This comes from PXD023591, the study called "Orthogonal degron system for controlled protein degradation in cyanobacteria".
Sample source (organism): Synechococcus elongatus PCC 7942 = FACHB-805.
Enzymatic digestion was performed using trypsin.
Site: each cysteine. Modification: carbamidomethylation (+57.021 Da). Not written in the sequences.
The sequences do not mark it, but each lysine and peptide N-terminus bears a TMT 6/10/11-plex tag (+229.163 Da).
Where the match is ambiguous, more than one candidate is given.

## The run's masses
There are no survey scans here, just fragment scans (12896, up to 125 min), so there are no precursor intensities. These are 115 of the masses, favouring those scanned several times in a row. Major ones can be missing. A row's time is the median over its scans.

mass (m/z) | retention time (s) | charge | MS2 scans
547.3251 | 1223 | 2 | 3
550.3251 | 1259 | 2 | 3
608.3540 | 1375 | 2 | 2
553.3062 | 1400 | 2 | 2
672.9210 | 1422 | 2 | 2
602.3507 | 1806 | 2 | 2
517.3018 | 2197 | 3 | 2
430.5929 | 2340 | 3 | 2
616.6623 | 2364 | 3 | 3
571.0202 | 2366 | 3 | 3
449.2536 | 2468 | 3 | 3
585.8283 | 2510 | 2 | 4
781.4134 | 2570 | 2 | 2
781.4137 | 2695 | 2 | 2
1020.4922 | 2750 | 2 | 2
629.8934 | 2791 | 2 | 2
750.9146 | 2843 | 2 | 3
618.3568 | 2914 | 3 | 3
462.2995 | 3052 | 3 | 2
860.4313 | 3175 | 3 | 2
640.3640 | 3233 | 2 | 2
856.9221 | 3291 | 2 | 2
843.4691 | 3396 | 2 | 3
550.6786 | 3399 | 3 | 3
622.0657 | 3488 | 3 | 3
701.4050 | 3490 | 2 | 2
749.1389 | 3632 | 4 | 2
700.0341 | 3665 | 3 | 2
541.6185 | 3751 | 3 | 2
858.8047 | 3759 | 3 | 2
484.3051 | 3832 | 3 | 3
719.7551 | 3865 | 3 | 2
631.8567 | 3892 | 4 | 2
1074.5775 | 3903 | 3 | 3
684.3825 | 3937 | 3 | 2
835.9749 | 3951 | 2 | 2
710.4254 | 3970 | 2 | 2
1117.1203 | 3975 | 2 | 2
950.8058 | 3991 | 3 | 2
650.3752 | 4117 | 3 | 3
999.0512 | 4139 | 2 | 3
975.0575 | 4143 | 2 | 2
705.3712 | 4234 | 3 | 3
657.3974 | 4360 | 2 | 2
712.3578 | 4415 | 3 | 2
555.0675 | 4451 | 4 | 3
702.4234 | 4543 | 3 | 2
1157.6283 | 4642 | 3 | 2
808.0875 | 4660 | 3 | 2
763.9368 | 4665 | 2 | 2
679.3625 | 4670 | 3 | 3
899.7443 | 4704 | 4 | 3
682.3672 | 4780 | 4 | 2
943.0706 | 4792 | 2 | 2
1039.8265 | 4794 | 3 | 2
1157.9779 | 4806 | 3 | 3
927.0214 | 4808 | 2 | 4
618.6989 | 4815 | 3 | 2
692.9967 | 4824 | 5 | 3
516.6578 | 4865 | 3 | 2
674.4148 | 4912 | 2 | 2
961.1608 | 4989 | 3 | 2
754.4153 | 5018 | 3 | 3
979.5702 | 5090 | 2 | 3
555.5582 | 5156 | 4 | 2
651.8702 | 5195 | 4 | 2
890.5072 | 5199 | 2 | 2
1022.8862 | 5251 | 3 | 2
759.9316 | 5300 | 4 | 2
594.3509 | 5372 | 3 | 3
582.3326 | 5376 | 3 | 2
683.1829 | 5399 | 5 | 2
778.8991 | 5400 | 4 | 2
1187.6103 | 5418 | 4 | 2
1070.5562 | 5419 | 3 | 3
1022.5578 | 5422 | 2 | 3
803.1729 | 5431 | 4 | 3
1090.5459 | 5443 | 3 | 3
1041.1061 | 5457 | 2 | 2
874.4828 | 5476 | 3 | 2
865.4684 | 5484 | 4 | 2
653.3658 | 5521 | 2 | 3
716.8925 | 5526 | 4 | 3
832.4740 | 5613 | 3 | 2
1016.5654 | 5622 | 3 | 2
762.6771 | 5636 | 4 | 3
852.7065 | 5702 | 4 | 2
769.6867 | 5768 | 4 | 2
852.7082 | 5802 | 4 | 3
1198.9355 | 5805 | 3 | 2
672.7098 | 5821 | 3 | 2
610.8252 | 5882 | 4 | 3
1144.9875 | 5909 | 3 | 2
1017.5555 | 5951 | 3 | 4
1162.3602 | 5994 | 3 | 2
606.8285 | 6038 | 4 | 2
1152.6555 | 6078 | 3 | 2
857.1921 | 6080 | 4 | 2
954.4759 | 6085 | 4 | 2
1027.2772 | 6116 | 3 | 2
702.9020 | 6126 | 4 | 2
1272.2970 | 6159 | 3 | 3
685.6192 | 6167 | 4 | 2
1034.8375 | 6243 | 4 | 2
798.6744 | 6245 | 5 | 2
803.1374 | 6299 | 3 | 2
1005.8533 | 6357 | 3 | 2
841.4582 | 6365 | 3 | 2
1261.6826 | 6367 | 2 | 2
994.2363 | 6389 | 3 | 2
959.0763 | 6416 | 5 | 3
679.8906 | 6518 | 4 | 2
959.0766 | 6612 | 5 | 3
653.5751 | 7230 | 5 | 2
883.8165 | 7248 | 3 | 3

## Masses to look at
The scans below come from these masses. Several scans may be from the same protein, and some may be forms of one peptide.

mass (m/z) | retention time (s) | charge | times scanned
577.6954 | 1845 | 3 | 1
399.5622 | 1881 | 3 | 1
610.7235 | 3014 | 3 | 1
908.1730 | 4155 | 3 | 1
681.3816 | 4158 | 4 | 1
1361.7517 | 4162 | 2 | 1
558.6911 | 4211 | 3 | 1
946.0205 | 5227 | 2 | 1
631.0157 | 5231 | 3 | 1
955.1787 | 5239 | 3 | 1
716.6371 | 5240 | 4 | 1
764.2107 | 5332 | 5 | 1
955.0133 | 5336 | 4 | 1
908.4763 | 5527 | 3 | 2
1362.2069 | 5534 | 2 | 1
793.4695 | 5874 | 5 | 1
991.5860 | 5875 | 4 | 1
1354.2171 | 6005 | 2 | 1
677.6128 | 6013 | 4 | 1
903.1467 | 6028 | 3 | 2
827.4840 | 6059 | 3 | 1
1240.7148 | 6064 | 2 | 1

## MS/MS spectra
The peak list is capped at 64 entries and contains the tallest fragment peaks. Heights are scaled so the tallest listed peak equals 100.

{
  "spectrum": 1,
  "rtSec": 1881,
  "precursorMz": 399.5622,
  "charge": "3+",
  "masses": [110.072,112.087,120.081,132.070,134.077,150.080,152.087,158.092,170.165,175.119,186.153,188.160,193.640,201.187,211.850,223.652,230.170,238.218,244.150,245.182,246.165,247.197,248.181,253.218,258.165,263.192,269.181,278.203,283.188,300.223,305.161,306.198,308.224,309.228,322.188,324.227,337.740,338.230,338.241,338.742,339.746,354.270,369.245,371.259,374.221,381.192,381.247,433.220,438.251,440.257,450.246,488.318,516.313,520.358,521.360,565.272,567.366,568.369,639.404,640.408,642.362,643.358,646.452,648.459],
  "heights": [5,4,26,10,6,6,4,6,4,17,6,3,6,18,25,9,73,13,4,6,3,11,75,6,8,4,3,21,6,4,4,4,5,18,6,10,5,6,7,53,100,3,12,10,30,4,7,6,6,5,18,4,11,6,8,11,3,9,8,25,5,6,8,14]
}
Top candidate: RFVDQFR (99%)
From: Protochlorophyllide reductase (SEA0022, Q935X4)
Labelled peaks:
ion	m/z
Imm-R-NH3	112.087
Imm-F	120.081
y1-NH3	158.092
y1	175.119
b1++	193.640
cleaved tag	230.170
b2-H2O++	258.165
y2-NH3	305.161
y2	322.188
b4++	374.221
y3-NH3	433.220
b5++	438.251
y3	450.246
b2-NH3	516.313
y4	565.272

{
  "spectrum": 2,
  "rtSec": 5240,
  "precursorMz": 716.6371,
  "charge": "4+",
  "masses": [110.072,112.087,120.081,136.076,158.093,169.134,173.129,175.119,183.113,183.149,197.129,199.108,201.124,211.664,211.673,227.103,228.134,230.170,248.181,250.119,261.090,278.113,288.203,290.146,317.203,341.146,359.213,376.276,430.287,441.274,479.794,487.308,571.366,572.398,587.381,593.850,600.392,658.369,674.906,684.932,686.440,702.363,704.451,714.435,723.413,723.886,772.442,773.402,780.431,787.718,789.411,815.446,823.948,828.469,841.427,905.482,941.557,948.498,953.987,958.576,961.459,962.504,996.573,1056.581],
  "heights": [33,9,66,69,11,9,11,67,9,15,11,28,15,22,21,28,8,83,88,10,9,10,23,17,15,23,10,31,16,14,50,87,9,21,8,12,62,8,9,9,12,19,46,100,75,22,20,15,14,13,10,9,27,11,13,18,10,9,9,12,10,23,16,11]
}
Top candidate: SLGINPENYSLMEIDLGSLASVRR (99%)
From: Protochlorophyllide reductase (SEA0022, Q935X4)
Labelled peaks:
ion	m/z
Imm-R-NH3	112.087
Imm-Y	136.076
y1-NH3	158.093
SL-CO internal	173.129
y1	175.119
SL-H2O internal	183.113
PE-CO internal	199.108
SL internal	201.124
PE internal	227.103
IN internal	228.134
cleaved tag	230.170
NY-CO internal	250.119
ME internal	261.090
NY internal	278.113
b1	317.203
NPE internal	341.146
b2	430.287
y9++	479.794
b3	487.308
a4	572.398
y11++	593.850
b4	600.392
y12++	658.369
a5	686.440
b5	714.435
y13++	723.886
y14++	780.431
y15++	823.948
y8-NH3	828.469
y16++	905.482
y9-NH3	941.557
y17-NH3++	953.987
y9	958.576
y17++	962.504
y10-NH3	1056.581

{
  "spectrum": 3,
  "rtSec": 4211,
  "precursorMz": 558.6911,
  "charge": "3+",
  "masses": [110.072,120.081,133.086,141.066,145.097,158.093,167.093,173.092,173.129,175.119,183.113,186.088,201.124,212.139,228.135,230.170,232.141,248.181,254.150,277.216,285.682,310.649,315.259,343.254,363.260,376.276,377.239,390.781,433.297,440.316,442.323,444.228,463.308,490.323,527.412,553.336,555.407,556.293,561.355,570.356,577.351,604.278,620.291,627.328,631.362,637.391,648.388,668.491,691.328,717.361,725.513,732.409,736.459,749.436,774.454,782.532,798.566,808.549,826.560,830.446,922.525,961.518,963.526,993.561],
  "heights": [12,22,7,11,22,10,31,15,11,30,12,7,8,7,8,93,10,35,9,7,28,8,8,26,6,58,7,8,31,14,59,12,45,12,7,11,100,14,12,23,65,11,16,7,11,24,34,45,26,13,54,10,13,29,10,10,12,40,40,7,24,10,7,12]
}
Top candidate: LVILGTVTANSK (99%)
From: Protochlorophyllide reductase (SEA0022, Q935X4)
Labelled peaks:
ion	m/z
TA-CO internal	145.097
AN-CO internal	158.093
TA internal	173.092
TV-CO internal	173.129
TV-H2O internal	183.113
AN internal	186.088
TV internal	201.124
cleaved tag	230.170
a1	315.259
b1	343.254
y1	376.276
b2	442.323
y2	463.308
a3	527.412
b3	555.407
y3	577.351
y4-NH3	631.362
y4	648.388
b4	668.491
b5	725.513
y5-NH3	732.409
y5	749.436
a6	798.566
b6-H2O	808.549
b6	826.560

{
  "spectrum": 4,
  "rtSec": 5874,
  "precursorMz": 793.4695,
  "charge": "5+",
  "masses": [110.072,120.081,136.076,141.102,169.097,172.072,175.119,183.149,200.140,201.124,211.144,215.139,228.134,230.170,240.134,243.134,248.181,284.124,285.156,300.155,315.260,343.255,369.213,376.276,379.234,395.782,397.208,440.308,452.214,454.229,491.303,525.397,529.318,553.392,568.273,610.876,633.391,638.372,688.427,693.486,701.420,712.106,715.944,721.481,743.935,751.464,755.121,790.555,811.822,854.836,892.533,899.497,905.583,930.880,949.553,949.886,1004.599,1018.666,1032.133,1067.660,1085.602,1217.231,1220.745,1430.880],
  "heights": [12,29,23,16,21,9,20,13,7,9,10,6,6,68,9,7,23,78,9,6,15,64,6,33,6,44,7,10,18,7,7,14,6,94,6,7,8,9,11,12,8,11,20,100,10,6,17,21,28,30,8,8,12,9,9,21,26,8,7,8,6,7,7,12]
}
Top candidate: IPIPAPADLGNLEGLEAGFKAPIAMIDGKK (99%)
From: Protochlorophyllide reductase (SEA0022, Q935X4)
Labelled peaks:
ion	m/z
Imm-F	120.081
PA-CO internal	141.102
PA internal	169.097
GN internal	172.072
PI-CO internal	183.149
NL-CO internal	200.140
PI internal	211.144
LE-CO internal	215.139
NL internal	228.134
cleaved tag	230.170
APA internal	240.134
LE internal	243.134
PAD internal	284.124
LGN internal	285.156
ADL internal	300.155
a1	315.260
b1	343.255
y1	376.276
PIPA internal	379.234
y3++	395.782
PADL internal	397.208
b2	440.308
PAPAD internal	452.214
PADLG internal	454.229
a3	525.397
b3	553.392
PADLGN internal	568.273
y7++	610.876
AGFK internal	633.391
y13+++	688.427
a5	693.486
y14+++	712.106
y9++	715.944
b5	721.481
y10++	751.464
y15+++	755.121
y3	790.555
y17+++	811.822
y18+++	854.836
y19+++	892.533
y4	905.583
y21+++	949.553
y21+++ isotope	949.886
b8	1004.599
y5	1018.666
y13++	1032.133
y14++	1067.660
y17++	1217.231
y7	1220.745
y9	1430.880

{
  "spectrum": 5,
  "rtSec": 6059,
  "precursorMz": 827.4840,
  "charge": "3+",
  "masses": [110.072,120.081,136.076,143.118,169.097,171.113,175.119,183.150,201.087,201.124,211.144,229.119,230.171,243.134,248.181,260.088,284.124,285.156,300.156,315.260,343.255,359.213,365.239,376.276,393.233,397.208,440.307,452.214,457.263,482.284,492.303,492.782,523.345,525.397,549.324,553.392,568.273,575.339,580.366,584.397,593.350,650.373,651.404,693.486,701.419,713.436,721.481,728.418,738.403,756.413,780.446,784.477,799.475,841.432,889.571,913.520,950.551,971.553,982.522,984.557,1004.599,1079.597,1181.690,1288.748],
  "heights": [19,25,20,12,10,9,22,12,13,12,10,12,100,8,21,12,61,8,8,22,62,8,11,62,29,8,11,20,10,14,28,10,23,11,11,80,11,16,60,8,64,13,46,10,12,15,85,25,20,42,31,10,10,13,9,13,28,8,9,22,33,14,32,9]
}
Against scan 4, this peptide measures about 1482.88 Da lighter. Shared peaks include that scan's b1, b2, b3, b5, b8 and y1.
Top candidate: IPIPAPADLGNLEGLEAGFK (90%)
From: Protochlorophyllide reductase (SEA0022, Q935X4)
Labelled peaks:
ion	m/z
Imm-F	120.081
LG-CO internal	143.118
PA internal	169.097
LG internal	171.113
PI-CO internal	183.150
EA internal	201.087
DL-CO internal	201.124
PI internal	211.144
DL internal	229.119
cleaved tag	230.171
LE internal	243.134
PAD internal	284.124
LGN internal	285.156
ADL internal	300.156
a1	315.260
b1	343.255
y1	376.276
PADL internal	397.208
b2	440.307
PAPAD internal	452.214
y2	523.345
a3	525.397
b3	553.392
PADLGN internal	568.273
y3	580.366
y4	651.404
a5	693.486
b5	721.481
y5	780.446
b7	889.571
y7	950.551
b8	1004.599
y8	1079.597
b11	1288.748

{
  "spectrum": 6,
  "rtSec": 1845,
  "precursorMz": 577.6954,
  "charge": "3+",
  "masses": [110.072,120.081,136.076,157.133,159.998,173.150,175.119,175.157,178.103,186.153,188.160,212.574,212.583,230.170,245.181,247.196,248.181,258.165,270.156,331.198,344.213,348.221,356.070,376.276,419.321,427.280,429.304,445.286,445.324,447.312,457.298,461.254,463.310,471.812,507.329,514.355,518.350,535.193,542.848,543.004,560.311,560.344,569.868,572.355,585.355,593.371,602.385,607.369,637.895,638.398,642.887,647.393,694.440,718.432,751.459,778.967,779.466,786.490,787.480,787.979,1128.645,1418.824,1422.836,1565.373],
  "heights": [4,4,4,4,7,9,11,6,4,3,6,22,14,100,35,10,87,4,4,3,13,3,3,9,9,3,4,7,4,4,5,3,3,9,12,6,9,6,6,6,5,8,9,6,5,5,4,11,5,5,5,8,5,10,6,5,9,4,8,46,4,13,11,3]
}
Top candidate: NLQKAAEAAK (99%)
From: Protochlorophyllide reductase (SEA0022, Q935X4)
Labelled peaks:
ion	m/z
cleaved tag	230.170
b1	344.213
y1	376.276
a2	429.304
y2	447.312
b2	457.298
b4++	471.812
b5++	507.329
y3	518.350
b6++	542.848
b3	585.355
b7++	607.369
y8++	637.895
y8++ isotope	638.398
b8++	642.887
y4	647.393
y9++	694.440
y5	718.432

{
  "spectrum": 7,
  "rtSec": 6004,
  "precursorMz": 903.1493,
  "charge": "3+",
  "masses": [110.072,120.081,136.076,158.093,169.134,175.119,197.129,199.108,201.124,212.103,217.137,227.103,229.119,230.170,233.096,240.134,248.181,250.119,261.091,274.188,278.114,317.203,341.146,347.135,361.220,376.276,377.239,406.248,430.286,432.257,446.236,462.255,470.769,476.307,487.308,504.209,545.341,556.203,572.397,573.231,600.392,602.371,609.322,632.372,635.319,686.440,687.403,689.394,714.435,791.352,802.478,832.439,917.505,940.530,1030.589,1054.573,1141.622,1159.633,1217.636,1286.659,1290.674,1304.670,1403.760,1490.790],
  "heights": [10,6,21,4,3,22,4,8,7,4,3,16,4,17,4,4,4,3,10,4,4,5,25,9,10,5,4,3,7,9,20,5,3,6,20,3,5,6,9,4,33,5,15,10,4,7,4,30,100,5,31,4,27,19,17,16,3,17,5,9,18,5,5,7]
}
Compared with scan 2, the neutral mass is about 156.09 Da lighter. The peaks in common include that scan's b1, b2, b3, b4, b5 and y1. Shifted by that mass: that scan's y9 to 802.478 (y8 here).
Top candidate: SLGINPENYSLMEIDLGSLASVR (99%)
From: Protochlorophyllide reductase (SEA0022, Q935X4)
Labelled peaks:
ion	m/z
Imm-Y	136.076
y1-NH3	158.093
y1	175.119
PE-CO internal	199.108
SL internal	201.124
NP internal	212.103
PE internal	227.103
ID internal	229.119
cleaved tag	230.170
ME-CO internal	233.096
NY-CO internal	250.119
ME internal	261.091
y2	274.188
NY internal	278.114
b1	317.203
NPE internal	341.146
y3	361.220
b2	430.286
y4	432.257
b3	487.308
PENY internal	504.209
y5	545.341
a4	572.397
b4	600.392
y6	632.372
a5	686.440
y7	689.394
b5	714.435
y8	802.478
y9	917.505
b7	940.530
y10	1030.589
b8	1054.573
y11-H2O	1141.622
y11	1159.633
b9	1217.636
b10-H2O	1286.659
y12	1290.674
b10	1304.670
y13	1403.760
y14	1490.790

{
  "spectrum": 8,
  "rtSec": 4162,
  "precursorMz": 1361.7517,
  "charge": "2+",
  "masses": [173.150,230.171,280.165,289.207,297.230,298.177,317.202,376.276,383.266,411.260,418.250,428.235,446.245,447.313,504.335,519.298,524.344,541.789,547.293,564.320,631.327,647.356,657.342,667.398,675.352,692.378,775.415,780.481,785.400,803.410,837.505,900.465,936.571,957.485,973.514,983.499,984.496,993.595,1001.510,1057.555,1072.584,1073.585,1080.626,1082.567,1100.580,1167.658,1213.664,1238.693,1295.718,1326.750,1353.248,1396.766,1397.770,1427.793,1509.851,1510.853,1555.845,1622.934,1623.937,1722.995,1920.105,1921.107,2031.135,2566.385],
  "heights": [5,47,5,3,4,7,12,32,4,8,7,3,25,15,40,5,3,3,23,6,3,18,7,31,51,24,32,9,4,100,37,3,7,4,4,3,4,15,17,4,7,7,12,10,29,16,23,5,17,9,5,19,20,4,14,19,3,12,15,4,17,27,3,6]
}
Top candidate: SETQQPTVIITGASSGVGLYGAK (99%)
From: Protochlorophyllide reductase (SEA0022, Q935X4)
Labelled peaks:
ion	m/z
cleaved tag	230.171
PTV-H2O internal	280.165
a1	289.207
PTV internal	298.177
b1	317.202
y1	376.276
PTVI internal	411.260
a2	418.250
b2-H2O	428.235
b2	446.245
y2	447.313
y3	504.335
a3	519.298
PTVII internal	524.344
b3	547.293
a4	647.356
b4-H2O	657.342
y4	667.398
b4	675.352
a5	775.415
y5	780.481
b5-H2O	785.400
b5	803.410
y6	837.505
b6	900.465
y7	936.571
a7	973.514
b7-H2O	983.499
b7-H2O isotope	984.496
y8	993.595
b7	1001.510
a8	1072.584
a8 isotope	1073.585
y9	1080.626
b8-H2O	1082.567
b8	1100.580
y10	1167.658
b9	1213.664
y11	1238.693
y12	1295.718
b10	1326.750
prec-NH3++	1353.248
y13	1396.766
y13 isotope	1397.770
b11	1427.793
y14	1509.851
y14 isotope	1510.853
b13	1555.845
y15	1622.934
y15 isotope	1623.937
y18	1920.105
y18 isotope	1921.107
y19-NH3	2031.135

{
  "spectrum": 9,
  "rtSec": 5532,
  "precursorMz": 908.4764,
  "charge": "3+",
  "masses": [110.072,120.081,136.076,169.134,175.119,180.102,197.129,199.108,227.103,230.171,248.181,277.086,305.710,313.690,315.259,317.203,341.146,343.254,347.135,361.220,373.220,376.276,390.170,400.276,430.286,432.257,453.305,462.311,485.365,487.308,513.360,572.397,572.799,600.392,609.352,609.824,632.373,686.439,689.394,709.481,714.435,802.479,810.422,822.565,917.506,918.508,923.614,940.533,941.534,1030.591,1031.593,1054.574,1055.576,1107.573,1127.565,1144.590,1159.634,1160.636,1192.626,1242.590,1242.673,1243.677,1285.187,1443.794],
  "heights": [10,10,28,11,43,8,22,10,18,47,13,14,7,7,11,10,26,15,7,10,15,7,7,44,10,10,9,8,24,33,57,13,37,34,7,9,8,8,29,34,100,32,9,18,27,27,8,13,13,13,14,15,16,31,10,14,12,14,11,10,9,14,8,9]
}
Relative to scan 7, the neutral mass is about 15.98 Da heavier. Recurring here: that scan's y3, y4, y6, y7, y8, y9, y10 and y11.
Top candidate: SLGINPENYSLM[Oxidation]EIDLGSLASVR (99%)
From: Protochlorophyllide reductase (SEA0022, Q935X4)
Labelled peaks:
ion	m/z
Imm-Y	136.076
y1	175.119
cleaved tag	230.171
b1	317.203
NPE internal	341.146
y3	361.220
LM[Oxidation]E internal	390.170
b2	430.286
y4	432.257
b3	487.308
a4	572.397
b4	600.392
y6	632.373
a5	686.439
y7	689.394
b5	714.435
y8	802.479
y9	917.506
y9 isotope	918.508
b7	940.533
b7 isotope	941.534
y10	1030.591
y10 isotope	1031.593
b8	1054.574
b8 isotope	1055.576
y11	1159.634
y11 isotope	1160.636
y12-CH4SO	1242.673

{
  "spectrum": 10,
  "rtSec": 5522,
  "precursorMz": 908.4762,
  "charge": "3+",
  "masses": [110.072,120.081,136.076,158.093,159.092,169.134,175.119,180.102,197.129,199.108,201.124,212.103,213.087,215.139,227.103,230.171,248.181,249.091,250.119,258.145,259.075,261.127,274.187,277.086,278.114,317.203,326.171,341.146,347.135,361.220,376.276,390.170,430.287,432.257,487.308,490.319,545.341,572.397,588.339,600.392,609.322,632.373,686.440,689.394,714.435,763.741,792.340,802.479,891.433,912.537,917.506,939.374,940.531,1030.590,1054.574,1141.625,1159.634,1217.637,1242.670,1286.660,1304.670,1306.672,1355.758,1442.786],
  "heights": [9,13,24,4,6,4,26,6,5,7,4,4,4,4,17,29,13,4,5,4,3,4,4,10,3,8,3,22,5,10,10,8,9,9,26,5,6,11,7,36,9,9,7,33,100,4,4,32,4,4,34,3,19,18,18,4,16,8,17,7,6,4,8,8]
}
Same precursor as scan 9 and at about the same time. Shared peaks include scan 9's y3, y4, y6, y7, y8, y9, y10 and y11.
Top candidate: SLGINPENYSLM[Oxidation]EIDLGSLASVR (99%)
From: Protochlorophyllide reductase (SEA0022, Q935X4)
Labelled peaks:
ion	m/z
Imm-Y	136.076
y1-NH3	158.093
y1	175.119
PE-CO internal	199.108
SL internal	201.124
NP internal	212.103
PE internal	227.103
cleaved tag	230.171
M[Oxidation]E-CO internal	249.091
NY-CO internal	250.119
LGS internal	258.145
M[Oxidation]E-H2O internal	259.075
LM[Oxidation] internal	261.127
y2	274.187
M[Oxidation]E internal	277.086
NY internal	278.114
b1	317.203
NPE internal	341.146
y3	361.220
LM[Oxidation]E internal	390.170
b2	430.287
y4	432.257
b3	487.308
y5	545.341
a4	572.397
b4	600.392
y6	632.373
a5	686.440
y7	689.394
b5	714.435
y8	802.479
a7	912.537
y9	917.506
b7	940.531
y10	1030.590
b8	1054.574
y11-H2O	1141.625
y11	1159.634
b9	1217.637
y12-CH4SO	1242.670
b10-H2O	1286.660
b10	1304.670
y12	1306.672
y13-CH4SO	1355.758
y14-CH4SO	1442.786

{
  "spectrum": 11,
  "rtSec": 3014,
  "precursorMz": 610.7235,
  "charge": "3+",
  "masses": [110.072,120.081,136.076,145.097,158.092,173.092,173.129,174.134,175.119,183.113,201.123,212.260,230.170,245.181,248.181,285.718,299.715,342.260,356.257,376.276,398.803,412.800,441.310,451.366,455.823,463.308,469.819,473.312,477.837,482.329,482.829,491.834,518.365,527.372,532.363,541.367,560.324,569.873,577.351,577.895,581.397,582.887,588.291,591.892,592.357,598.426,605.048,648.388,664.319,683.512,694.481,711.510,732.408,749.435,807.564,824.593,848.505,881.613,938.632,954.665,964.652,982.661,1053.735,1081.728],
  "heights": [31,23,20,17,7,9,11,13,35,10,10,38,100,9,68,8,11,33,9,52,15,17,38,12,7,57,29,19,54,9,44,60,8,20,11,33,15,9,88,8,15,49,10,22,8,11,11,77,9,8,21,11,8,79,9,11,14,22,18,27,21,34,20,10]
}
Compared with scan 3, the neutral mass is about 156.10 Da heavier. Recurring here: that scan's y1, y2, y3, y4 and y5. Shifted by that mass: that scan's b2 to 598.426 (b3 here), b3 to 711.510 (b4 here), b4 to 824.593 (b5 here), b5 to 881.613 (b6 here), b6 to 982.661 (b7 here).
Top candidate: RLVILGTVTANSK (99%)
From: Protochlorophyllide reductase (SEA0022, Q935X4)
Labelled peaks:
ion	m/z
TA-CO internal	145.097
TA internal	173.092
TV-CO internal	173.129
TV-H2O internal	183.113
TV internal	201.123
cleaved tag	230.170
b3++	299.715
b4++	356.257
y1	376.276
b5++	412.800
b6++	441.310
y2	463.308
b2-NH3	482.329
b7-H2O++	482.829
b7++	491.834
b8-H2O++	532.363
b8++	541.367
y3	577.351
b3-NH3	581.397
b9-H2O++	582.887
b9++	591.892
b3	598.426
prec-NH3+++	605.048
y4	648.388
a4	683.512
b4-NH3	694.481
b4	711.510
y5-NH3	732.408
y5	749.435
b5-NH3	807.564
b5	824.593
y6	848.505
b6	881.613
a7	954.665
b7-H2O	964.652
b7	982.661
a8	1053.735
b8	1081.728

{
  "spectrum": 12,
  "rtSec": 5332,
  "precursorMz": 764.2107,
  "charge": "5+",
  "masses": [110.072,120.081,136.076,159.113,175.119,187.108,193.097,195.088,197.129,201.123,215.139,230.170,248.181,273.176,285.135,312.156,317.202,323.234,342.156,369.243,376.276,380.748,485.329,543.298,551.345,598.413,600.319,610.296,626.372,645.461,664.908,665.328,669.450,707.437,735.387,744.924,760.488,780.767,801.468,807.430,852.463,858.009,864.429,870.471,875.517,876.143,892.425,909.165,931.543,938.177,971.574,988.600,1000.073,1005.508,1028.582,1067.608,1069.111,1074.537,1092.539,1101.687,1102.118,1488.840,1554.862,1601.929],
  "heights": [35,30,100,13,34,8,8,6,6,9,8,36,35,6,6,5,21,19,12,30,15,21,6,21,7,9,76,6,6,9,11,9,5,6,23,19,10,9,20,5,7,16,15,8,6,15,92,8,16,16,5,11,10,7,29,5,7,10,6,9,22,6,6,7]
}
Top candidate: SPEGYEISVATNHFGHFLLCNLLLDDLKR (99%)
From: Protochlorophyllide reductase (SEA0022, Q935X4)
Labelled peaks:
ion	m/z
Imm-H	110.072
Imm-F	120.081
Imm-Y	136.076
SV-CO internal	159.113
y1	175.119
SV internal	187.108
GH internal	195.088
IS internal	201.123
cleaved tag	230.170
HF internal	285.135
b1	317.202
y3++	323.234
HFG internal	342.156
y4++	380.748
b3	543.298
y7++	551.345
b4	600.319
y3	645.461
y9++	664.908
y10++	744.924
y4	760.488
y17+++	780.767
y11++	801.468
y19+++	852.463
y12++	858.009
a6	864.429
y5	875.517
y20+++	876.143
b6	892.425
y21+++	909.165
y13++	931.543
y22+++	938.177
y6-NH3	971.574
y6	988.600
y14++	1000.073
b7	1005.508
y15++	1028.582
b8-H2O	1074.537
b8	1092.539
y7	1101.687
y16++	1102.118
y10	1488.840
y11	1601.929

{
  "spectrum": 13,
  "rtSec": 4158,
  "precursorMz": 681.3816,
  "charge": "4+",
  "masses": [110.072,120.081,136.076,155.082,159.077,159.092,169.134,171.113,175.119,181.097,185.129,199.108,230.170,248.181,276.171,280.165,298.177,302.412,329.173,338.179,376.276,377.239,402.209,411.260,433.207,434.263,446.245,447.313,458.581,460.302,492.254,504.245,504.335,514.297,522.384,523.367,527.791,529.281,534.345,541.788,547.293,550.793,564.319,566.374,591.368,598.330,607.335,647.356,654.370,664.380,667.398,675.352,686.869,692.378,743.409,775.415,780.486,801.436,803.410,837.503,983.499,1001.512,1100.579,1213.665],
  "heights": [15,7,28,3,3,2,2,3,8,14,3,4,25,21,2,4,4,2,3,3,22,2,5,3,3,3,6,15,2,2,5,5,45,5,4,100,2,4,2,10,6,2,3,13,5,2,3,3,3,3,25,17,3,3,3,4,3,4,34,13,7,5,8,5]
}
Same neutral mass as scan 8, in a different charge state and at about the same time. The peaks in common include scan 8's b8, b9, y1, y2, y3, y4, y5 and y6.
Top candidate: SETQQPTVIITGASSGVGLYGAK (99%)
From: Protochlorophyllide reductase (SEA0022, Q935X4)
Labelled peaks:
ion	m/z
Imm-Y	136.076
TG internal	159.077
GL internal	171.113
PT-H2O internal	181.097
PT internal	199.108
cleaved tag	230.170
PTV-H2O internal	280.165
PTV internal	298.177
y1	376.276
PTVI internal	411.260
b2	446.245
y2	447.313
y3	504.335
b3-H2O	529.281
b3	547.293
a4	647.356
y4	667.398
b4	675.352
a5	775.415
y5	780.486
b5	803.410
y6	837.503
b7-H2O	983.499
b7	1001.512
b8	1100.579
b9	1213.665

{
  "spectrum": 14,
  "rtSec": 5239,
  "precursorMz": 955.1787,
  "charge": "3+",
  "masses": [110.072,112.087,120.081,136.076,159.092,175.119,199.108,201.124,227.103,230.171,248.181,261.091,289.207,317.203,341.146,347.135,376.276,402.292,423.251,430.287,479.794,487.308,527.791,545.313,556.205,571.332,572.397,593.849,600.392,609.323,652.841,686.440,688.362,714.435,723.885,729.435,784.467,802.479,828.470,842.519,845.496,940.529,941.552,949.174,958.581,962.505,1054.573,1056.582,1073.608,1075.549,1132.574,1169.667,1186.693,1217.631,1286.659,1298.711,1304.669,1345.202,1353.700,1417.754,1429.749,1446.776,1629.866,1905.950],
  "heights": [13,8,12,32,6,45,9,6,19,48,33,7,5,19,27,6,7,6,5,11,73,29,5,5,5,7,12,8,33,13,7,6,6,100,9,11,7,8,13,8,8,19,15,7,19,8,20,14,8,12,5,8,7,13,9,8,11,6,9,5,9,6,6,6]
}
The same neutral mass as scan 2, at another charge and at about the same time. Recurring here: that scan's b4, b5, y1, y9, y9++, y11++, y13++ and y17++.
Top candidate: SLGINPENYSLMEIDLGSLASVRR (99%)
From: Protochlorophyllide reductase (SEA0022, Q935X4)
Labelled peaks:
ion	m/z
Imm-R-NH3	112.087
Imm-Y	136.076
y1	175.119
PE-CO internal	199.108
SL internal	201.124
PE internal	227.103
cleaved tag	230.171
ME internal	261.091
a1	289.207
b1	317.203
NPE internal	341.146
a2	402.292
y8++	423.251
b2	430.287
y9++	479.794
b3	487.308
y5-NH3	571.332
a4	572.397
y11++	593.849
b4	600.392
a5	686.440
b5	714.435
y13++	723.885
y8-NH3	828.470
y8	845.496
b7	940.529
y9-NH3	941.552
prec-H2O+++	949.174
y9	958.581
y17++	962.505
b8	1054.573
y10-NH3	1056.582
y10	1073.608
y19++	1075.549
y20++	1132.574
y11-NH3	1169.667
y11	1186.693
b9	1217.631
b10-H2O	1286.659
y12-NH3	1298.711
b10	1304.669
b23++	1345.202
b11	1417.754
y13-NH3	1429.749
y13	1446.776
y15-NH3	1629.866
b15	1905.950

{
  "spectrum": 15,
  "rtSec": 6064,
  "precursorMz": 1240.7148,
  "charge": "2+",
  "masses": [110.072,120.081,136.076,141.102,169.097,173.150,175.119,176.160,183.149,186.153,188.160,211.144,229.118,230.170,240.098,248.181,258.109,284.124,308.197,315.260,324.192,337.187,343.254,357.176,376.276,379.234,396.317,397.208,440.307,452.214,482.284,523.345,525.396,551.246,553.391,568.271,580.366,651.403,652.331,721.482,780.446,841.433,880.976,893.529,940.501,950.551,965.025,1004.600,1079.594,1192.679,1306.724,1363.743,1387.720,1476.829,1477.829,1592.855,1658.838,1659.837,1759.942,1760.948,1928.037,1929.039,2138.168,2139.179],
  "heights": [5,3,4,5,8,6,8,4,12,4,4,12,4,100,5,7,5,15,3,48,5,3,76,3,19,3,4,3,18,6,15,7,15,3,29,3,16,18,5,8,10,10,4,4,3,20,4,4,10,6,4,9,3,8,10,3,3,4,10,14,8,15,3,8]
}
Same neutral mass as scan 5, at another charge and at about the same time. Recurring here: scan 5's b8, y1, y2, y3, y4, y5, y7 and y8.
Top candidate: IPIPAPADLGNLEGLEAGFK (99%)
From: Protochlorophyllide reductase (SEA0022, Q935X4)
Labelled peaks:
ion	m/z
Imm-F	120.081
PA-CO internal	141.102
PA internal	169.097
PI-CO internal	183.149
PI internal	211.144
DL internal	229.118
cleaved tag	230.170
EAG-H2O internal	240.098
EAG internal	258.109
PAD internal	284.124
PIP internal	308.197
a1	315.260
PAPA internal	337.187
b1	343.254
NLE internal	357.176
y1	376.276
PIPA internal	379.234
PADL internal	397.208
b2	440.307
PAPAD internal	452.214
y2	523.345
a3	525.396
b3	553.391
PADLGN internal	568.271
y3	580.366
y4	651.403
b5	721.482
y5	780.446
y6	893.529
y7	950.551
b8	1004.600
y8	1079.594
y9	1192.679
y10	1306.724
y11	1363.743
y12	1476.829
y12 isotope	1477.829
y15	1759.942
y15 isotope	1760.948
y17	1928.037
y17 isotope	1929.039
y19	2138.168
y19 isotope	2139.179

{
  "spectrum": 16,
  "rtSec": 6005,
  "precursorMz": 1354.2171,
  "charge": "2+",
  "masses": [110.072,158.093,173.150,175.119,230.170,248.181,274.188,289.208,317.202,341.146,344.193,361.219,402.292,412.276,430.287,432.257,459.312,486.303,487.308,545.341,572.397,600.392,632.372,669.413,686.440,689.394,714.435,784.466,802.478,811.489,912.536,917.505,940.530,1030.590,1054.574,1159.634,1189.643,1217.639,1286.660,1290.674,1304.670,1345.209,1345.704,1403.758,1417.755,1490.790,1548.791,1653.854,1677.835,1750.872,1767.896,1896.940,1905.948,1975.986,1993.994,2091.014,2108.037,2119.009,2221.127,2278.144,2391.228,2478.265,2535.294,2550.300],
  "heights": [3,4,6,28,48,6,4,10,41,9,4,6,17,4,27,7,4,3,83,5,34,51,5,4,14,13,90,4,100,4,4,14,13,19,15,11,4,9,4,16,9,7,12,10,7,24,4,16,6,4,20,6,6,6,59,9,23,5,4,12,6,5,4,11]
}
The same neutral mass as scan 7, at another charge and at about the same time. Recurring here: scan 7's y7, y8, y9, y10, y11, y12, y13 and y14.
Top candidate: SLGINPENYSLMEIDLGSLASVR (99%)
From: Protochlorophyllide reductase (SEA0022, Q935X4)
Labelled peaks:
ion	m/z
y1-NH3	158.093
y1	175.119
cleaved tag	230.170
y2	274.188
a1	289.208
b1	317.202
NPE internal	341.146
y3-NH3	344.193
y3	361.219
a2	402.292
b2-H2O	412.276
b2	430.287
y4	432.257
a3	459.312
b3	487.308
y5	545.341
a4	572.397
b4	600.392
y6	632.372
a5	686.440
y7	689.394
b5	714.435
y8-H2O	784.466
y8	802.478
b6	811.489
a7	912.536
y9	917.505
b7	940.530
y10	1030.590
b8	1054.574
y11	1159.634
a9	1189.643
b9	1217.639
b10-H2O	1286.660
y12	1290.674
b10	1304.670
prec-H2O++	1345.209
prec-NH3++	1345.704
y13	1403.758
b11	1417.755
y14	1490.790
b12	1548.791
y15	1653.854
b13	1677.835
y16-NH3	1750.872
y16	1767.896
y17	1896.940
b15	1905.948
y18-H2O	1975.986
y18	1993.994
y19-NH3	2091.014
y19	2108.037
y20	2221.127
y21	2278.144
y22	2391.228

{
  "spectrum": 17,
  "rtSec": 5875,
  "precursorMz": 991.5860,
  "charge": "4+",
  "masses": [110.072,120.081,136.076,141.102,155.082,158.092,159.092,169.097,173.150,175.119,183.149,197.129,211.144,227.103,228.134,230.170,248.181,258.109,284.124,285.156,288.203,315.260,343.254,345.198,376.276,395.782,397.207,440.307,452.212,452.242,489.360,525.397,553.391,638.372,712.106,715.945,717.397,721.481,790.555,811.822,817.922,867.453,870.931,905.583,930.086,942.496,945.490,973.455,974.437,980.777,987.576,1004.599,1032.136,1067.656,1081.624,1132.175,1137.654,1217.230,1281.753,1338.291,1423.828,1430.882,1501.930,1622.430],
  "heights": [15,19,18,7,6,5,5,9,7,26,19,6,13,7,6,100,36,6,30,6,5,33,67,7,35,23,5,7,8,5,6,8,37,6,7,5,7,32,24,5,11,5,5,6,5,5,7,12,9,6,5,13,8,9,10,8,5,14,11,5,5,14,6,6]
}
Same neutral mass as scan 4, in a different charge state and at about the same time. Shared peaks include that scan's y4, y9, y9++, y13++, y14++, y14+++, y17++ and y17+++.
Top candidate: IPIPAPADLGNLEGLEAGFKAPIAMIDGKK (99%)
From: Protochlorophyllide reductase (SEA0022, Q935X4)
Labelled peaks:
ion	m/z
Imm-F	120.081
PA-CO internal	141.102
PA internal	169.097
PI-CO internal	183.149
PI internal	211.144
NL internal	228.134
cleaved tag	230.170
EAG internal	258.109
PAD internal	284.124
LGN internal	285.156
a1	315.260
b1	343.254
y1	376.276
y3++	395.782
PADL internal	397.207
b2	440.307
PAPAD internal	452.212
a3	525.397
b3	553.391
y14+++	712.106
y9++	715.945
b5	721.481
y3	790.555
y17+++	811.822
y4	905.583
y11++	930.086
b8	1004.599
y13++	1032.136
y14++	1067.656
y25+++	1081.624
y15++	1132.175
y27+++	1137.654
y17++	1217.230
y18++	1281.753
y19++	1338.291
y21++	1423.828
y9	1430.882
y10	1501.930

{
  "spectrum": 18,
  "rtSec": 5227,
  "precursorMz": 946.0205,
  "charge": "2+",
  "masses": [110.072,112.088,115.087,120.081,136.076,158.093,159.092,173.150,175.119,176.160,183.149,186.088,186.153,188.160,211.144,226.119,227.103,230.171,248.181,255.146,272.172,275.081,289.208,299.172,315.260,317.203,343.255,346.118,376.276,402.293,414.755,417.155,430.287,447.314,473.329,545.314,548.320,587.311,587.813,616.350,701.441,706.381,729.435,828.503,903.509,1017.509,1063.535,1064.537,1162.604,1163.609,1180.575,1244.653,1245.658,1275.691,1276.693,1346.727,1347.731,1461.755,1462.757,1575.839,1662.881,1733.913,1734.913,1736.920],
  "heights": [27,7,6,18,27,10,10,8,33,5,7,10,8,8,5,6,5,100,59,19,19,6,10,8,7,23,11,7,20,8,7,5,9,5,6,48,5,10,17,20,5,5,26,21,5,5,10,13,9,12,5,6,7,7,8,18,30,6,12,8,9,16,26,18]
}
Top candidate: SLDALVCNAAVYLPR (99%)
From: Protochlorophyllide reductase (SEA0022, Q935X4)
Labelled peaks:
ion	m/z
Imm-R-NH3	112.088
Imm-Y	136.076
y1-NH3	158.093
y1	175.119
cleaved tag	230.171
y2-NH3	255.146
y2	272.172
a1	289.208
b1	317.203
CNA internal	346.118
a2	402.293
CNAA internal	417.155
b2	430.287
b3	545.314
y4	548.320
b4	616.350
a5	701.441
b5	729.435
b6	828.503
y8	903.509
y9	1063.535
y9 isotope	1064.537
y10	1162.604
y10 isotope	1163.609
b10	1244.653
b10 isotope	1245.658
y11	1275.691
y11 isotope	1276.693
y12	1346.727
y12 isotope	1347.731
y13	1461.755

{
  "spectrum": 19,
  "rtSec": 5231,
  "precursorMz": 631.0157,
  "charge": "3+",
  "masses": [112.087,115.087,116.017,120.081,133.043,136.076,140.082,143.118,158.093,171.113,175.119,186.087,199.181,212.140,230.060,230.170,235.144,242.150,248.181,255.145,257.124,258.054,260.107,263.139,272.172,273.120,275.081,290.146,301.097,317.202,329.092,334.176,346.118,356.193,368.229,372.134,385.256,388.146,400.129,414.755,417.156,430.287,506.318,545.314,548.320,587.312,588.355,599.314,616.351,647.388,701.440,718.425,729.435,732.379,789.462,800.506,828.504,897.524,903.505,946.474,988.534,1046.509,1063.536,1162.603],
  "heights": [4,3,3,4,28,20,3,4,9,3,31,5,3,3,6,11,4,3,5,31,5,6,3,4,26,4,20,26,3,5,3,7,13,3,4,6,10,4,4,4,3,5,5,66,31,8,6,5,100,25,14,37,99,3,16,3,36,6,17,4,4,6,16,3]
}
Same neutral mass as scan 18, at another charge and at about the same time. The peaks in common include scan 18's b5, b6, y1, y2, y4, y8, y9 and y10.
Top candidate: SLDALVCNAAVYLPR (99%)
From: Protochlorophyllide reductase (SEA0022, Q935X4)
Labelled peaks:
ion	m/z
Imm-R-NH3	112.087
Imm-C(cam)	133.043
Imm-Y	136.076
AV-CO internal	143.118
y1-NH3	158.093
AV internal	171.113
y1	175.119
NA internal	186.087
cleaved tag	230.170
VY-CO internal	235.144
AAV internal	242.150
y2-NH3	255.145
NAA internal	257.124
VC internal	260.107
VY internal	263.139
y2	272.172
CN internal	275.081
b1	317.202
AVY internal	334.176
CNA internal	346.118
NAAV internal	356.193
y3-NH3	368.229
y3	385.256
CNAA internal	417.156
b2	430.287
b3	545.314
y4	548.320
a4	588.355
b4	616.351
y5	647.388
a5	701.440
y6	718.425
b5	729.435
y7	789.462
a6	800.506
b6	828.504
y8	903.505
b7	988.534
y9-NH3	1046.509
y9	1063.536
y10	1162.603

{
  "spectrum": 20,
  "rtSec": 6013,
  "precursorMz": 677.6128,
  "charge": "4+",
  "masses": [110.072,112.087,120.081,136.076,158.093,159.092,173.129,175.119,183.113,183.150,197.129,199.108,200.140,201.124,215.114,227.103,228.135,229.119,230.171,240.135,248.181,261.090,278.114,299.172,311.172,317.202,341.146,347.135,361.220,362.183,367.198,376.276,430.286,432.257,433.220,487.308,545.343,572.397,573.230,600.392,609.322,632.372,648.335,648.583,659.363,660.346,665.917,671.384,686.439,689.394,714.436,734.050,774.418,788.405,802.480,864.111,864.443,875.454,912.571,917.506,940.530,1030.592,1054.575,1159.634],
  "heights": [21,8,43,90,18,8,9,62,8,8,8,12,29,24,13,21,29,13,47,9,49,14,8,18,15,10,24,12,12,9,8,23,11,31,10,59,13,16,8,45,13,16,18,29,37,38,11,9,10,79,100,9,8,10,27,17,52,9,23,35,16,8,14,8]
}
Same neutral mass as scan 16, in a different charge state and at about the same time. The peaks in common include that scan's y4, y5, y6, y7, y8, y9, y10 and y11.
Top candidate: SLGINPENYSLMEIDLGSLASVR (99%)
From: Protochlorophyllide reductase (SEA0022, Q935X4)
Labelled peaks:
ion	m/z
Imm-R-NH3	112.087
Imm-Y	136.076
y1-NH3	158.093
SL-CO internal	173.129
y1	175.119
SL-H2O internal	183.113
PE-CO internal	199.108
IN-CO internal	200.140
SL internal	201.124
PE internal	227.103
IN internal	228.135
ID internal	229.119
cleaved tag	230.171
ME internal	261.090
NY internal	278.114
b1	317.202
NPE internal	341.146
y3	361.220
b2	430.286
y4	432.257
b3	487.308
y5	545.343
a4	572.397
b4	600.392
y6	632.372
y7-H2O	671.384
a5	686.439
y7	689.394
b5	714.436
y8	802.480
y16-H2O++	875.454
y9	917.506
b7	940.530
y10	1030.592
b8	1054.575
y11	1159.634

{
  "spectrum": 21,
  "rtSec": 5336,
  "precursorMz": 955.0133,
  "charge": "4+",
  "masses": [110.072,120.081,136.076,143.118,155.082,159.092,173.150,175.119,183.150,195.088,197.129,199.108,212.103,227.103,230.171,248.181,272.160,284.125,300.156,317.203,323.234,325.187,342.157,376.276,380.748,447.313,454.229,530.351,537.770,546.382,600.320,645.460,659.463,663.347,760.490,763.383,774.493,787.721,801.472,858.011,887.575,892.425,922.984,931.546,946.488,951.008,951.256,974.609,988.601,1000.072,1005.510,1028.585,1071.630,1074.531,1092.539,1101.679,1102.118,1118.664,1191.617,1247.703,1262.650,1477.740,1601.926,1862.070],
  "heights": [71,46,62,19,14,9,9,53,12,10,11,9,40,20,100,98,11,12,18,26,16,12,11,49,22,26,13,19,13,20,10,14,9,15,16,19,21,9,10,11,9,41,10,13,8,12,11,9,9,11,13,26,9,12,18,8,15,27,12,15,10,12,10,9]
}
Same neutral mass as scan 12, in a different charge state and at about the same time. Shared peaks include that scan's y7, y11, y11++, y12++, y13++, y14++, y15++ and y16++.
Top candidate: SPEGYEISVATNHFGHFLLCNLLLDDLKR (99%)
From: Protochlorophyllide reductase (SEA0022, Q935X4)
Labelled peaks:
ion	m/z
Imm-H	110.072
Imm-F	120.081
Imm-Y	136.076
y1	175.119
GH internal	195.088
PE-CO internal	199.108
PE internal	227.103
cleaved tag	230.171
VAT internal	272.160
PEG internal	284.125
b1	317.203
y3++	323.234
HFG internal	342.157
y4++	380.748
b4	600.320
y3	645.460
y4	760.490
b5	763.383
y11++	801.472
y12++	858.011
b6	892.425
y13++	931.546
y6	988.601
y14++	1000.072
b7	1005.510
y15++	1028.585
b8-H2O	1074.531
b8	1092.539
y7	1101.679
y16++	1102.118
b9	1191.617
b10	1262.650
b12	1477.740
y11	1601.926
y13	1862.070

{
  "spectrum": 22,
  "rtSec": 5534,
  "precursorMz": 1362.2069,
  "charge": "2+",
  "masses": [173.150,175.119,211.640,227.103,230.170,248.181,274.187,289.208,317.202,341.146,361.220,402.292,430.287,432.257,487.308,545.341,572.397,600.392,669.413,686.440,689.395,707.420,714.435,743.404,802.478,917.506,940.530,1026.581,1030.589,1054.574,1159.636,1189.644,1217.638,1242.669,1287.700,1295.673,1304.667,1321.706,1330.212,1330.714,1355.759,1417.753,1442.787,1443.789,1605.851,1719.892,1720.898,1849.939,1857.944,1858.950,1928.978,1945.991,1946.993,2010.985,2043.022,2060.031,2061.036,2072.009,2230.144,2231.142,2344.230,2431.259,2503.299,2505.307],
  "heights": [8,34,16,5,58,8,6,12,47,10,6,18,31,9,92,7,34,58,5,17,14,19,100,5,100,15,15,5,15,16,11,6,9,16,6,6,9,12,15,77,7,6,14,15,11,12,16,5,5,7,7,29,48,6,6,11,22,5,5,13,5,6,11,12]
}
The same neutral mass as scan 10, in a different charge state and at about the same time. Recurring here: scan 10's y3, y4, y5, y7, y8, y9, y10 and y11.
Top candidate: SLGINPENYSLM[Oxidation]EIDLGSLASVR (99%)
From: Protochlorophyllide reductase (SEA0022, Q935X4)
Labelled peaks:
ion	m/z
y1	175.119
PE internal	227.103
cleaved tag	230.170
y2	274.187
a1	289.208
b1	317.202
NPE internal	341.146
y3	361.220
a2	402.292
b2	430.287
y4	432.257
b3	487.308
y5	545.341
a4	572.397
b4	600.392
a5	686.440
y7	689.395
b5	714.435
y8	802.478
y9	917.506
b7	940.530
a8	1026.581
y10	1030.589
b8	1054.574
y11	1159.636
a9	1189.644
b9	1217.638
y12-CH4SO	1242.669
b10	1304.667
prec-CH4SO++	1330.212
y13-CH4SO	1355.759
b11	1417.753
y14-CH4SO	1442.787
y14-CH4SO isotope	1443.789
y15-CH4SO	1605.851
y16-CH4SO	1719.892
y16-CH4SO isotope	1720.898
b15-CH4SO	1857.944
b15-CH4SO isotope	1858.950
y18-CH4SO	1945.991
y18-CH4SO isotope	1946.993
y19-CH4SO	2060.031
y19-CH4SO isotope	2061.036
y21-CH4SO	2230.144
y21-CH4SO isotope	2231.142

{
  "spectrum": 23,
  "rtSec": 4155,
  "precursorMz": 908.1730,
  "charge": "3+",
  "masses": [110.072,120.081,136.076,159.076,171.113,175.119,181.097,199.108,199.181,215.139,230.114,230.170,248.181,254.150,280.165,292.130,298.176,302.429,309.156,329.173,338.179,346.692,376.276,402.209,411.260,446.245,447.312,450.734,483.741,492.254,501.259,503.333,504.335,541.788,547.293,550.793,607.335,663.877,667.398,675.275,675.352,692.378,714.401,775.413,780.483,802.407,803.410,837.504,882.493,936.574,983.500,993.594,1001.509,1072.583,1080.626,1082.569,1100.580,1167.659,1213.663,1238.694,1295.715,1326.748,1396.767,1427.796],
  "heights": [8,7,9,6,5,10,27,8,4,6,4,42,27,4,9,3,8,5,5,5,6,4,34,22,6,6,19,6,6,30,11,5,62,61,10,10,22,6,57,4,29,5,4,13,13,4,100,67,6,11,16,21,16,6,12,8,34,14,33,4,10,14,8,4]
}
The same neutral mass as scan 13, in a different charge state and at about the same time. The peaks in common include that scan's b8, b9, y1, y2, y3, y4, y5 and y6.
Top candidate: SETQQPTVIITGASSGVGLYGAK (99%)
From: Protochlorophyllide reductase (SEA0022, Q935X4)
Labelled peaks:
ion	m/z
Imm-Y	136.076
TG internal	159.076
GL internal	171.113
PT-H2O internal	181.097
PT internal	199.108
IT internal	215.139
TQ internal	230.114
cleaved tag	230.170
PTV-H2O internal	280.165
YGA internal	292.130
PTV internal	298.176
y1	376.276
PTVI internal	411.260
b2	446.245
y2	447.312
y3	504.335
b3	547.293
y4	667.398
b4	675.352
a5	775.413
y5	780.483
b5	803.410
y6	837.504
y7	936.574
b7-H2O	983.500
y8	993.594
b7	1001.509
a8	1072.583
y9	1080.626
b8-H2O	1082.569
b8	1100.580
y10	1167.659
b9	1213.663
y11	1238.694
y12	1295.715
b10	1326.748
y13	1396.767
b11	1427.796

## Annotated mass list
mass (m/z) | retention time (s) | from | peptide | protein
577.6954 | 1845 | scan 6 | NLQKAAEAAK | Protochlorophyllide reductase (Q935X4)
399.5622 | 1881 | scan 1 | RFVDQFR | Protochlorophyllide reductase (Q935X4)
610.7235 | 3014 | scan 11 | RLVILGTVTANSK | Protochlorophyllide reductase (Q935X4)
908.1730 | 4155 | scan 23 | SETQQPTVIITGASSGVGLYGAK | Protochlorophyllide reductase (Q935X4)
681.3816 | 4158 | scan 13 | SETQQPTVIITGASSGVGLYGAK | Protochlorophyllide reductase (Q935X4)
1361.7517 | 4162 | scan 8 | SETQQPTVIITGASSGVGLYGAK | Protochlorophyllide reductase (Q935X4)
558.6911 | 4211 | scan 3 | LVILGTVTANSK | Protochlorophyllide reductase (Q935X4)
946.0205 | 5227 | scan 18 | SLDALVCNAAVYLPR | Protochlorophyllide reductase (Q935X4)
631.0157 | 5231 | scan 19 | SLDALVCNAAVYLPR | Protochlorophyllide reductase (Q935X4)
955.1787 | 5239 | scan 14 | SLGINPENYSLMEIDLGSLASVRR | Protochlorophyllide reductase (Q935X4)
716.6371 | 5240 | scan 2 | SLGINPENYSLMEIDLGSLASVRR | Protochlorophyllide reductase (Q935X4)
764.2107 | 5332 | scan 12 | SPEGYEISVATNHFGHFLLCNLLLDDLKR | Protochlorophyllide reductase (Q935X4)
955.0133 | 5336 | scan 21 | SPEGYEISVATNHFGHFLLCNLLLDDLKR | Protochlorophyllide reductase (Q935X4)
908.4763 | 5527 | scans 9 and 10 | SLGINPENYSLM[Oxidation]EIDLGSLASVR | Protochlorophyllide reductase (Q935X4)
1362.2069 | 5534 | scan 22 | SLGINPENYSLM[Oxidation]EIDLGSLASVR | Protochlorophyllide reductase (Q935X4)
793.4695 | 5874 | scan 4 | IPIPAPADLGNLEGLEAGFKAPIAMIDGKK | Protochlorophyllide reductase (Q935X4)
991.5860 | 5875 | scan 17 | IPIPAPADLGNLEGLEAGFKAPIAMIDGKK | Protochlorophyllide reductase (Q935X4)
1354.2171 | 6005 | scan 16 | SLGINPENYSLMEIDLGSLASVR | Protochlorophyllide reductase (Q935X4)
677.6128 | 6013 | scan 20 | SLGINPENYSLMEIDLGSLASVR | Protochlorophyllide reductase (Q935X4)
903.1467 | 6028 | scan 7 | SLGINPENYSLMEIDLGSLASVR | Protochlorophyllide reductase (Q935X4)
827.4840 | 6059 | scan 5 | IPIPAPADLGNLEGLEAGFK | Protochlorophyllide reductase (Q935X4)
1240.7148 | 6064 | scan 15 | IPIPAPADLGNLEGLEAGFK | Protochlorophyllide reductase (Q935X4)

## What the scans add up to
- Scans 1, 2, 3, 4, 5, 6, 7, 8, 9, 10, 11, 12, 13, 14, 15, 16, 17, 18, 19, 20, 21, 22 and 23: 11 peptides of Protochlorophyllide reductase (SEA0022, Q935X4). These scans cover residues 2-24, 39-78, 83-97, 104-132, 139-151 and 157-186 of its 321 residues.